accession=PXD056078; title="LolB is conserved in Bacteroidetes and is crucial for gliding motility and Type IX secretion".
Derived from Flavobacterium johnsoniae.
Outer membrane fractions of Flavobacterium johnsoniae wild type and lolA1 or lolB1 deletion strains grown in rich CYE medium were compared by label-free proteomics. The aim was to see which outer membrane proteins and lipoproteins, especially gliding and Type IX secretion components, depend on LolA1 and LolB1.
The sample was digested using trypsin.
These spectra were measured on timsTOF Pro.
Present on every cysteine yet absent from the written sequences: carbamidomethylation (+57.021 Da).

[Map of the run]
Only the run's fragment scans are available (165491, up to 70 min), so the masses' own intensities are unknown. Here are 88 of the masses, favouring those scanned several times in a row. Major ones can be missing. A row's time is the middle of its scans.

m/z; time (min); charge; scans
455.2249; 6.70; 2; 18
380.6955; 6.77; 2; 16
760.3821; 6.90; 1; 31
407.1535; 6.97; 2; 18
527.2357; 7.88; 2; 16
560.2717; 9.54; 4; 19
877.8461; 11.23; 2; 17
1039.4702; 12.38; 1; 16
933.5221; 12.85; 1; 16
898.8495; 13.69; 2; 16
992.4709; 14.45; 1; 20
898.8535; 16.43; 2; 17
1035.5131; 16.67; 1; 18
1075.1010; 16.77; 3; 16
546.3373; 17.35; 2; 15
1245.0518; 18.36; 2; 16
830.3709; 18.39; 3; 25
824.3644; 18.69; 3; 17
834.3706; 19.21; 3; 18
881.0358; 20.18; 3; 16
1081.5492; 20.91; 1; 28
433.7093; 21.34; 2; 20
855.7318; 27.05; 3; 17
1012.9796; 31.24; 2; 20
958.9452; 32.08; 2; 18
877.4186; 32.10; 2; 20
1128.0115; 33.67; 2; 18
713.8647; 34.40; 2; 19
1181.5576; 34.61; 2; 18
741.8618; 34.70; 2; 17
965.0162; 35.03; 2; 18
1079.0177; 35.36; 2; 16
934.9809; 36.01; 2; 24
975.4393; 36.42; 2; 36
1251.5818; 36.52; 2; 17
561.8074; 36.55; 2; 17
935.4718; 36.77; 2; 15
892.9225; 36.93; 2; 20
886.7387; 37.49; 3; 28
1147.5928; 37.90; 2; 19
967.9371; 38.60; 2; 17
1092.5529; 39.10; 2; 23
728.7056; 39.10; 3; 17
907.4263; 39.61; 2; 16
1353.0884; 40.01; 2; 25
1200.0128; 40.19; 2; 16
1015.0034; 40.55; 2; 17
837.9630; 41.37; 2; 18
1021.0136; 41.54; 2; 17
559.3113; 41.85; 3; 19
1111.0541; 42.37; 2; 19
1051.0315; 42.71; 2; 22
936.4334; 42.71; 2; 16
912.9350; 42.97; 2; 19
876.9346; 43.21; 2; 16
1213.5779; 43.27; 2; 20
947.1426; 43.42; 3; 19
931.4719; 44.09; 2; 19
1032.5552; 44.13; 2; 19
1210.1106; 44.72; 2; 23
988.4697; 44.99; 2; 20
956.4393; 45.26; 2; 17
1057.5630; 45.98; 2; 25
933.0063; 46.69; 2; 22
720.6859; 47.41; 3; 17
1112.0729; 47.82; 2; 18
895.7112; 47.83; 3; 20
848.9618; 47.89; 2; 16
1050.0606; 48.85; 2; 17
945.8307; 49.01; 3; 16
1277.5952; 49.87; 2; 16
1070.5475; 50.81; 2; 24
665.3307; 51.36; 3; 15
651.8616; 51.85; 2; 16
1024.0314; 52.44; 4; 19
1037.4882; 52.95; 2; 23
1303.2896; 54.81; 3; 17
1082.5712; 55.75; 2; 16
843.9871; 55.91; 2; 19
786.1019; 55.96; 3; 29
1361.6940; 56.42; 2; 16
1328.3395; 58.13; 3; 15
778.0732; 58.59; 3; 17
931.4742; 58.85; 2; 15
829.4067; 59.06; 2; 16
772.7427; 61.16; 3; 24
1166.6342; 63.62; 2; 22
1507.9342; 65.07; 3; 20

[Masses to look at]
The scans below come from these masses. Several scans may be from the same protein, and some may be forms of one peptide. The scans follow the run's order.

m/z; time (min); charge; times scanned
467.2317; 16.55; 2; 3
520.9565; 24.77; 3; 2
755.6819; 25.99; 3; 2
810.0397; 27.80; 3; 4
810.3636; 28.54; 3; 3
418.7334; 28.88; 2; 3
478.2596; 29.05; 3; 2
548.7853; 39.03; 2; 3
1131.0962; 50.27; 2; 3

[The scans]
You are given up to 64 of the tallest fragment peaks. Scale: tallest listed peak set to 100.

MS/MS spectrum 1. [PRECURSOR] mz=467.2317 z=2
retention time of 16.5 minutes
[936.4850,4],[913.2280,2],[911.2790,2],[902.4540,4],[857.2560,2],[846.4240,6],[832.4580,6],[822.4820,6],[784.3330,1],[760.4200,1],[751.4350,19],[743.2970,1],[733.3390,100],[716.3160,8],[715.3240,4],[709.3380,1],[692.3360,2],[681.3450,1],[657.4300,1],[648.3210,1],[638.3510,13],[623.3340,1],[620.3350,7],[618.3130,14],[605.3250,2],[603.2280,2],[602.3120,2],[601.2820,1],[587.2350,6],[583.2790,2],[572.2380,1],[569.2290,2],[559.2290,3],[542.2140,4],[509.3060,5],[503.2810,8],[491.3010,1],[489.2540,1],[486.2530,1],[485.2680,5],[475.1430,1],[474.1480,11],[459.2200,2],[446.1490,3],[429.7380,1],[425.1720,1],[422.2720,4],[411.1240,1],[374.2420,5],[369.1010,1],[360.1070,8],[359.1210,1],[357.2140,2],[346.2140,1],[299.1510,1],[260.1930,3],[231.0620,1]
Best hit: SLDDENLK
Confidence: 0.99
Protein: TonB-dependent receptor, plug (Fjoh_1438, A5FJZ8)
Ion assignments: 733.3390: y6 | 618.3130: y5 | 474.1480: internal DDEN | 503.2810: y4 | 716.3160: y6-NH3 | 360.1070: internal DDE | 846.4240: y7 | 485.2680: y4-H2O | 374.2420: y3 | 542.2140: b5-H2O | 715.3240: y6-H2O | 357.2140: y3-NH3 | 231.0620: internal DD | 359.1210: internal DEN | 486.2530: y4-NH3 | 601.2820: y5-NH3

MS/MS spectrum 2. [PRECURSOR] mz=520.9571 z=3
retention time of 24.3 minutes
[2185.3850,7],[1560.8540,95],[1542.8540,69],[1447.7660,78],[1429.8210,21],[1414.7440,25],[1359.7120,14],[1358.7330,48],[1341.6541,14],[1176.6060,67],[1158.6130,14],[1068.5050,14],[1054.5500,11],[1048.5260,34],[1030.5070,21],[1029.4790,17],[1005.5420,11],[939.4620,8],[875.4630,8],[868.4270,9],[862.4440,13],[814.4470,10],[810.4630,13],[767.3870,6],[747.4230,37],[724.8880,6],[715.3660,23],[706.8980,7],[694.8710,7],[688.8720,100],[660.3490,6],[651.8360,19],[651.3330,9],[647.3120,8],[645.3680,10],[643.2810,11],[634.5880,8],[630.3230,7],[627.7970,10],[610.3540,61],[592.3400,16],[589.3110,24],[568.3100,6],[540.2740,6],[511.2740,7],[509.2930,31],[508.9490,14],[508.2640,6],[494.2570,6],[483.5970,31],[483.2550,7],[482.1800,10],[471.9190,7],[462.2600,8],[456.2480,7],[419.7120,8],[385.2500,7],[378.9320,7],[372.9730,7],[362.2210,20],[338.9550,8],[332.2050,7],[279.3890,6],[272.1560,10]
Best hit: LASLKWDHTFSKK
Confidence: 0.99
Protein: TonB-dependent receptor, plug (Fjoh_1438, A5FJZ8)
Ion assignments: 688.8720: y11^2 | 1560.8540: precursor | 1447.7660: y12 | 1176.6060: y9 | 610.3540: y5 | 1358.7330: y11-H2O | 747.4230: y6 | 1048.5260: y8 | 1414.7440: b12 | 1030.5070: y8-H2O | 592.3400: y5-H2O | 1359.7120: y11-NH3 | 1158.6130: y9-H2O | 862.4440: y7 | 272.1560: b3 | 814.4470: b7 | 385.2500: b4

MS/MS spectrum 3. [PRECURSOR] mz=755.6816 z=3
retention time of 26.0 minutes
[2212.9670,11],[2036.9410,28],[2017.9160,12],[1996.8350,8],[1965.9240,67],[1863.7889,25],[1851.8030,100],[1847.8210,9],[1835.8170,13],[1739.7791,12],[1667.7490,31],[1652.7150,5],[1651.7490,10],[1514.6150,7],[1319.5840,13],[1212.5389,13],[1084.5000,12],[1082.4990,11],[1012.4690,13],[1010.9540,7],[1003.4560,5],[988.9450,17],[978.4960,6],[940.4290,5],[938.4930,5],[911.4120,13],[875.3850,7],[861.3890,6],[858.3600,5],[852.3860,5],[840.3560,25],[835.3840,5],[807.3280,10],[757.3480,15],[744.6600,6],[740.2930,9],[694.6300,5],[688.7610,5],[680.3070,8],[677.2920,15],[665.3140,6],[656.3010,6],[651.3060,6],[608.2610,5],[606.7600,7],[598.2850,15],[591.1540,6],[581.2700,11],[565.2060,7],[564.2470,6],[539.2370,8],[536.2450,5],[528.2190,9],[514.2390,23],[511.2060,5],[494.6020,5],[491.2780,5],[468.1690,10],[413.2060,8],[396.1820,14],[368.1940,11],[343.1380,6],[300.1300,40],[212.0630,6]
Best hit: NNAINANNNLEATAYYSHDR
Confidence: 0.90
Protein: TonB-dependent receptor, plug (Fjoh_1438, A5FJZ8)
Ion assignments: 1965.9240: y17 | 300.1300: b3 | 1667.7490: y14 | 2036.9410: y18 | 840.3560: y6 | 514.2390: y4 | 677.2920: y5 | 598.2850: b6 | 396.1820: b4-NH3 | 911.4120: y7 | 1212.5389: y10 | 1835.8170: y16-NH3 | 581.2700: b6-NH3 | 606.7600: y10^2 | 212.0630: b2-NH3 | 343.1380: internal NNN | 861.3890: y15-NH3^2 | 940.4290: b9

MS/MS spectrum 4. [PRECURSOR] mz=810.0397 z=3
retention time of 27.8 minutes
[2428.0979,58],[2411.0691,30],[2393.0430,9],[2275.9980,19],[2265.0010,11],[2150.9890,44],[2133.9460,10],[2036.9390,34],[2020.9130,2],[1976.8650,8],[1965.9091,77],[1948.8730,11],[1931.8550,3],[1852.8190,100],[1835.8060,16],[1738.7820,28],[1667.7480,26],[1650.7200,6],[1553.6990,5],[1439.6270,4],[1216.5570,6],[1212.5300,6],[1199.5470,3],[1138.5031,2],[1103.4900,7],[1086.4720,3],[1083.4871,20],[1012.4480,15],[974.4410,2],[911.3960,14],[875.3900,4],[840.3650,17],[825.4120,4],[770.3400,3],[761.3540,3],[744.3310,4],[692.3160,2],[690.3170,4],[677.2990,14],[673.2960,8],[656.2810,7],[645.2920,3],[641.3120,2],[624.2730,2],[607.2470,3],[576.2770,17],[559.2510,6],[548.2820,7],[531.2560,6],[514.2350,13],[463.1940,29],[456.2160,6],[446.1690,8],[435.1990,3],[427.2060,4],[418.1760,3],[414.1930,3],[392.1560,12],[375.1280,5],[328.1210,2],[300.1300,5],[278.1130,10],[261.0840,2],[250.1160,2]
Against scan 3, the neutral mass is about 163.07 Da heavier. Recurring here: that scan's y4, y5, y6, y7, y10, y14, y17 and y18. Moved by the same mass: scan 3's b3 to 463.1940 (b4 here), b6 to 761.3540 (b7 here), b9 to 1103.4900 (b10 here).
Best hit: YNNAINANNNLEATAYYSHDR
Confidence: 0.99
Protein: TonB-dependent receptor, plug (Fjoh_1438, A5FJZ8)
Ion assignments: 1852.8190: y16 | 1965.9091: y17 | 2428.0979: precursor | 2150.9890: y19 | 2036.9390: y18 | 463.1940: b4 | 1738.7820: y15 | 1667.7480: y14 | 1083.4871: y9 | 576.2770: b5 | 840.3650: y6 | 1835.8060: y16-NH3 | 1012.4480: y8 | 677.2990: y5 | 911.3960: y7 | 514.2350: y4 | 392.1560: b3 | 1948.8730: y17-NH3 | 2265.0010: y20 | 2133.9460: y19-NH3 | 278.1130: b2 | 446.1690: b4-NH3 | 673.2960: b6-NH3 | 1103.4900: b10 | 548.2820: a5 | 559.2510: b5-NH3 | 1212.5300: y10 | 1650.7200: y14-NH3 | 1216.5570: b11 | 456.2160: internal NNNL | 1553.6990: y13 | 300.1300: internal NNA | 375.1280: b3-NH3 | 744.3310: b7-NH3 | 875.3900: b8 | 690.3170: b6 | 427.2060: y3 | 1439.6270: y12 | 761.3540: b7 | 435.1990: a4 | 1199.5470: b11-NH3 | 1086.4720: b10-NH3 | 261.0840: b2-NH3 | 250.1160: a2 | 974.4410: y17-H2O^2

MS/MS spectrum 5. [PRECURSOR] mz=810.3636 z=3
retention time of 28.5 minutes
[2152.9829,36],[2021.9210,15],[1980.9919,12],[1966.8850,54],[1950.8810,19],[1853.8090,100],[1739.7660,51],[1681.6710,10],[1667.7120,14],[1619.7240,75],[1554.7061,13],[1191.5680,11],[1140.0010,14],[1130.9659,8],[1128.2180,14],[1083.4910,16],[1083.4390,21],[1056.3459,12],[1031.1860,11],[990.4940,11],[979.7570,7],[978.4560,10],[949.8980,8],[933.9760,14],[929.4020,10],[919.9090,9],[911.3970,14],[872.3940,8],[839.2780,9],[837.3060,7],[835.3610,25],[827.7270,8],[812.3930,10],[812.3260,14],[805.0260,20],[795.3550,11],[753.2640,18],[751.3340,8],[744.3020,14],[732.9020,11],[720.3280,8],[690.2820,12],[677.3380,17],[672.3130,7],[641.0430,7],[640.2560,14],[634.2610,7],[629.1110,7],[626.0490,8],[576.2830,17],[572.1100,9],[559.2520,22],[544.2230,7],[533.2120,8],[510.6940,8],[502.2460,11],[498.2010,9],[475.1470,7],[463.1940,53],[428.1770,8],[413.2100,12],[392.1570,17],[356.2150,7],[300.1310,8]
Relative to scan 4, this peptide measures about 0.97 Da heavier. Recurring here: scan 4's b3, b4, b5, y7 and y9. Moved by the same mass: that scan's y15 to 1739.7660, y16 to 1853.8090, y17 to 1966.8850.
Best hit: YNNAINANN[+0.9840]NLEATAYYSHDR
Confidence: 0.60
Alternatives: YNNAINAN[+0.9840]NNLEATAYYSHDR, 0.20; YNNAINANNN[+0.9840]LEATAYYSHDR, 0.05
The peaks do not settle the modification site.
Protein: TonB-dependent receptor, plug (Fjoh_1438, A5FJZ8)
Ion assignments for the first candidate: 1853.8090: y16 | 1966.8850: y17 | 463.1940: b4 | 1739.7660: y15 | 559.2520: b5-NH3 | 392.1570: b3 | 576.2830: b5 | 1083.4910: y9 | 911.3970: y7 | 1554.7061: y13 | 300.1310: internal NNA | 720.3280: y12^2 | 672.3130: b6-H2O

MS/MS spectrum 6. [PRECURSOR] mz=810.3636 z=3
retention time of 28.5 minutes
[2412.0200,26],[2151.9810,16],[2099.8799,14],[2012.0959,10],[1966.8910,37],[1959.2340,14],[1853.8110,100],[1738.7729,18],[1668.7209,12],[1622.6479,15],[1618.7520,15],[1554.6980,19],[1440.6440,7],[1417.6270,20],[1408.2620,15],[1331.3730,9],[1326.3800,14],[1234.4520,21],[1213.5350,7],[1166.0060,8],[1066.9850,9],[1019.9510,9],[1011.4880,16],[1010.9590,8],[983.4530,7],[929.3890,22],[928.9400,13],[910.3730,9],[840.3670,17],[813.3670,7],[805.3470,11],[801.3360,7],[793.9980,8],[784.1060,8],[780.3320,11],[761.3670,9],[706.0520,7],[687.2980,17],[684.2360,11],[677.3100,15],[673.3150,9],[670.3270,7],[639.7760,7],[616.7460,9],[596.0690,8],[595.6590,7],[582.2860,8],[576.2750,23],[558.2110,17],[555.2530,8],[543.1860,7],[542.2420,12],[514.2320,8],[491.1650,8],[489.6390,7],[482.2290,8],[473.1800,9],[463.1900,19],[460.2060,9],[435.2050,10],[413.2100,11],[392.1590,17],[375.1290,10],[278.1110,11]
Relative to scan 4, the neutral mass is about 0.97 Da heavier. Recurring here: scan 4's b2, b3, b4, b5, b7, y4, y5 and y6. Shifted by that mass: that scan's y13 to 1554.6980, y14 to 1668.7209, y16 to 1853.8110, y17 to 1966.8910, y19 to 2151.9810.
Best hit: YNNAINANNN[+0.9840]LEATAYYSHDR
Confidence: 0.65
Alternatives: YNNAINANN[+0.9840]NLEATAYYSHDR, 0.05
The peaks do not settle the modification site.
Protein: TonB-dependent receptor, plug (Fjoh_1438, A5FJZ8), if the peptide is right
Ion assignments for the first candidate: 1853.8110: y16 | 1966.8910: y17 | 576.2750: b5 | 1417.6270: b13 | 1554.6980: y13 | 463.1900: b4 | 392.1590: b3 | 840.3670: y6 | 2151.9810: y19 | 677.3100: y5 | 1668.7209: y14 | 542.2420: y9^2 | 278.1110: b2 | 375.1290: b3-NH3 | 761.3670: b7 | 514.2320: y4 | 1010.9590: y18-NH3^2 | 1440.6440: y12

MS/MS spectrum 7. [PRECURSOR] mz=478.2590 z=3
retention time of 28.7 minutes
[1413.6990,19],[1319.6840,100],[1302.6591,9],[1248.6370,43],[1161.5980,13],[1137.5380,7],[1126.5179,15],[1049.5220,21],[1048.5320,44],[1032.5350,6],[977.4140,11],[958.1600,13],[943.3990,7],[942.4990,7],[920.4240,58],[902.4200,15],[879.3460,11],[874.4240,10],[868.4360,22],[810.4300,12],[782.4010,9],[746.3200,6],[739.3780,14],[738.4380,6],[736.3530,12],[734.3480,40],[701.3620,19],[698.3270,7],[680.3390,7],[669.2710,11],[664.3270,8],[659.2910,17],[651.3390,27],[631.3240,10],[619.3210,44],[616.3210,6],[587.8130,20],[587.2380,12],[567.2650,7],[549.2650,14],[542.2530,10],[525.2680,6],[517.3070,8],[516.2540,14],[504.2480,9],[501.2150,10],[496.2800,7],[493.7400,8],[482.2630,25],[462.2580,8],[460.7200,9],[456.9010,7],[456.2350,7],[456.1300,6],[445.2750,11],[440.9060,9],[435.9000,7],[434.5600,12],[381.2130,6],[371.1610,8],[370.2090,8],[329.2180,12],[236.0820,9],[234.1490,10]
Against scan 2, this peptide measures about 128.09 Da lighter. Shifted by that mass: that scan's y5 to 482.2630 (y4 here), y6 to 619.3210 (y5 here), y7 to 734.3480 (y6 here), y8 to 920.4240 (y7 here), y9 to 1048.5320 (y8 here).
Best hit: LASLKWDHTFSK
Confidence: 0.99
Protein: TonB-dependent receptor, plug (Fjoh_1438, A5FJZ8)
Ion assignments: 1319.6840: y11 | 920.4240: y7 | 1048.5320: y8 | 619.3210: y5 | 1248.6370: y10 | 734.3480: y6 | 651.3390: y11-H2O^2 | 482.2630: y4 | 902.4200: y7-H2O | 516.2540: y8-NH3^2 | 1161.5980: y9 | 329.2180: internal SLK | 234.1490: y2 | 460.7200: y7^2 | 1302.6591: y11-NH3 | 567.2650: internal KWDH | 616.3210: y10-NH3^2 | 381.2130: y3

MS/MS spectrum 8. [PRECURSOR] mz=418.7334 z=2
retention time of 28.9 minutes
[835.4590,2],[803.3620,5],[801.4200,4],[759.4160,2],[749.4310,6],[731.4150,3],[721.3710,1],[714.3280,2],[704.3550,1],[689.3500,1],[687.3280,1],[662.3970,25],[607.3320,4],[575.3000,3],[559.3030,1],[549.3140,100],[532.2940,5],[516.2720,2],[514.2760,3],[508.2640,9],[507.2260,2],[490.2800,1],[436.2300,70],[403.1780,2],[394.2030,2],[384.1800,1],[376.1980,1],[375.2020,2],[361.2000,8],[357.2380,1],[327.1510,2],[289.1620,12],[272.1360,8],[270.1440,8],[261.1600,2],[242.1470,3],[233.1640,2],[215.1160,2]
Best hit: SSIIFGGR
Confidence: 0.99
Protein: TonB-dependent receptor, plug (Fjoh_1438, A5FJZ8)
Ion assignments: 549.3140: y5 | 436.2300: y4 | 662.3970: y6 | 289.1620: y3 | 270.1440: b3-H2O | 272.1360: y3-NH3 | 749.4310: y7 | 731.4150: y7-H2O | 233.1640: internal IF-CO | 375.2020: internal IFGG | 215.1160: y2-NH3 | 261.1600: internal IF

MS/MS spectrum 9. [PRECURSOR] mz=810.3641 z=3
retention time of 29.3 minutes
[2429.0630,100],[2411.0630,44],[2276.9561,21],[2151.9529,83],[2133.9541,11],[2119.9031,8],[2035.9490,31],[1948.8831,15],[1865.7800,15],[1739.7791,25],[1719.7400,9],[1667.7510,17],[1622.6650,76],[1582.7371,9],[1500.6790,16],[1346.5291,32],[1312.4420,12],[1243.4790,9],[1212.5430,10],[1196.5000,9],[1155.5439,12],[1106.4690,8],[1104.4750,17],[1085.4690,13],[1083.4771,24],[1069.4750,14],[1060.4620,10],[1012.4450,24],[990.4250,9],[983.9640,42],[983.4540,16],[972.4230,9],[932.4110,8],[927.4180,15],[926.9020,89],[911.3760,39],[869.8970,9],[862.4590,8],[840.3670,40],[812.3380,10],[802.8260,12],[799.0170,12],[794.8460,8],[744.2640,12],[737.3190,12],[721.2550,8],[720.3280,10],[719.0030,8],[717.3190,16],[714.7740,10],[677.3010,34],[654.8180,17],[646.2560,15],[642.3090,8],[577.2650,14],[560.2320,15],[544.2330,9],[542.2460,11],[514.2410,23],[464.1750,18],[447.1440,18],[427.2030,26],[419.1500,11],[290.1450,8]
Against scan 4, this peptide measures about 0.97 Da heavier. The peaks in common include scan 4's y3, y4, y5, y6, y8, y9, y10 and y14. Shifted by that mass: that scan's b4 to 464.1750, b10 to 1104.4750.
Best hit: YN[+0.9840]NAINANNNLEATAYYSHDR
Confidence: 0.80
Alternatives: YNN[+0.9840]AINANNNLEATAYYSHDR, 0.15
The peaks do not settle the modification site.
Protein: TonB-dependent receptor, plug (Fjoh_1438, A5FJZ8)
Ion assignments for the first candidate: 2429.0630: precursor | 926.9020: y16^2 | 840.3670: y6 | 677.3010: y5 | 427.2030: y3 | 1012.4450: y8 | 1083.4771: y9 | 514.2410: y4 | 447.1440: b4-NH3 | 464.1750: b4 | 1104.4750: b10 | 1667.7510: y14 | 1500.6790: b14-H2O | 983.4540: y17^2 | 560.2320: b5-NH3 | 1948.8831: y17-NH3 | 577.2650: b5 | 2133.9541: y19-NH3 | 542.2460: y9^2 | 1212.5430: y10 | 720.3280: y12^2 | 972.4230: b9-H2O | 869.8970: y15^2 | 990.4250: b9 | 290.1450: y2

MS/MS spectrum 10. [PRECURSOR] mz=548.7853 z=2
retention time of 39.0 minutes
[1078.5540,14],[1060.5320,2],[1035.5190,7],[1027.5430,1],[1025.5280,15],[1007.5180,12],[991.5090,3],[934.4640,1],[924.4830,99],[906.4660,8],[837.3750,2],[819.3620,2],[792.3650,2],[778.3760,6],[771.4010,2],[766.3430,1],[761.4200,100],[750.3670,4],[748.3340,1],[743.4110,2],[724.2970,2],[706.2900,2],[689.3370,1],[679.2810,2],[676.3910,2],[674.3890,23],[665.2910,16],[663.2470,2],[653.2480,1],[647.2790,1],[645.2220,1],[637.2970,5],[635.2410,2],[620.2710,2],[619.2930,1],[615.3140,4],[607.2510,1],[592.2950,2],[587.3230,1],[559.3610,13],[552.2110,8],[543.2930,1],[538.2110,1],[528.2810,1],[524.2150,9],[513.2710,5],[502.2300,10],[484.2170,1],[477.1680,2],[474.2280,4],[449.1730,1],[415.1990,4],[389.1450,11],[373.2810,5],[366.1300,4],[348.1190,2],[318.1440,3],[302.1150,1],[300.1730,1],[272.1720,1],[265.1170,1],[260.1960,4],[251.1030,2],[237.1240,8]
Best hit: ATYSDWILK
Confidence: 0.99
Protein: TonB-dependent receptor, plug (Fjoh_1438, A5FJZ8)
Ion assignments: 761.4200: y6 | 924.4830: y7 | 674.3890: y5 | 1025.5280: y8 | 559.3610: y4 | 1007.5180: y8-H2O | 389.1450: internal SDW | 502.2300: internal SDWI | 906.4660: y7-H2O | 552.2110: internal YSDW | 237.1240: internal TY-CO | 373.2810: y3 | 513.2710: y8^2 | 415.1990: internal DWI | 366.1300: internal YSD | 260.1960: y2 | 318.1440: b3-H2O | 348.1190: internal YSD-H2O | 743.4110: y6-H2O | 819.3620: b7-H2O | 706.2900: b6-H2O | 724.2970: b6 | 837.3750: b7 | 251.1030: internal YS | 528.2810: internal DWIL | 302.1150: internal DW | 300.1730: internal WI | 265.1170: internal TY | 538.2110: b5

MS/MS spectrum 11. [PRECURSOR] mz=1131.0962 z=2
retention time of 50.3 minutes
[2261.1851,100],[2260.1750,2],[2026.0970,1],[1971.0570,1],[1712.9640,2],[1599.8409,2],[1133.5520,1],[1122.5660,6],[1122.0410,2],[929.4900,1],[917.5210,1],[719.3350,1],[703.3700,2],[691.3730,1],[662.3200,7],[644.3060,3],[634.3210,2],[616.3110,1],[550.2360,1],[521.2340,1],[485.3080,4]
Best hit: FSGEGAIGPITSNLTLSMPIQK
Confidence: 0.90
Protein: TonB-dependent receptor, plug (Fjoh_1438, A5FJZ8)
Ion assignments: 2261.1851: precursor | 662.3200: b7 | 1122.5660: precursor-NH3^2 | 485.3080: y4 | 644.3060: b7-H2O | 703.3700: y6 | 634.3210: a7 | 1712.9640: y16 | 719.3350: b8 | 917.5210: y8 | 929.4900: b10

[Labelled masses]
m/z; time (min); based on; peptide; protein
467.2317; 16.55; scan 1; SLDDENLK; TonB-dependent receptor, plug (A5FJZ8)
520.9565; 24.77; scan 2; LASLKWDHTFSKK; TonB-dependent receptor, plug (A5FJZ8)
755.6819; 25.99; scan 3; NNAINANNNLEATAYYSHDR; TonB-dependent receptor, plug (A5FJZ8)
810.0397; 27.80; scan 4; YNNAINANNNLEATAYYSHDR; TonB-dependent receptor, plug (A5FJZ8)
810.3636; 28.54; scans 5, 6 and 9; YN[+0.9840]NAINANNNLEATAYYSHDR (site uncertain); TonB-dependent receptor, plug (A5FJZ8)
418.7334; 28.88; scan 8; SSIIFGGR; TonB-dependent receptor, plug (A5FJZ8)
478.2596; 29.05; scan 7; LASLKWDHTFSK; TonB-dependent receptor, plug (A5FJZ8)
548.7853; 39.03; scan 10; ATYSDWILK; TonB-dependent receptor, plug (A5FJZ8)
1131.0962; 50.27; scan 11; FSGEGAIGPITSNLTLSMPIQK; TonB-dependent receptor, plug (A5FJZ8)

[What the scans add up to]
- Scans 1, 2, 3, 4, 5, 7, 8, 9, 10 and 11: 8 peptides of TonB-dependent receptor, plug (Fjoh_1438, A5FJZ8). These scans cover residues 378-399, 402-426, 439-459 and 474-486 of its 928 residues. Scan 6 may belong here too.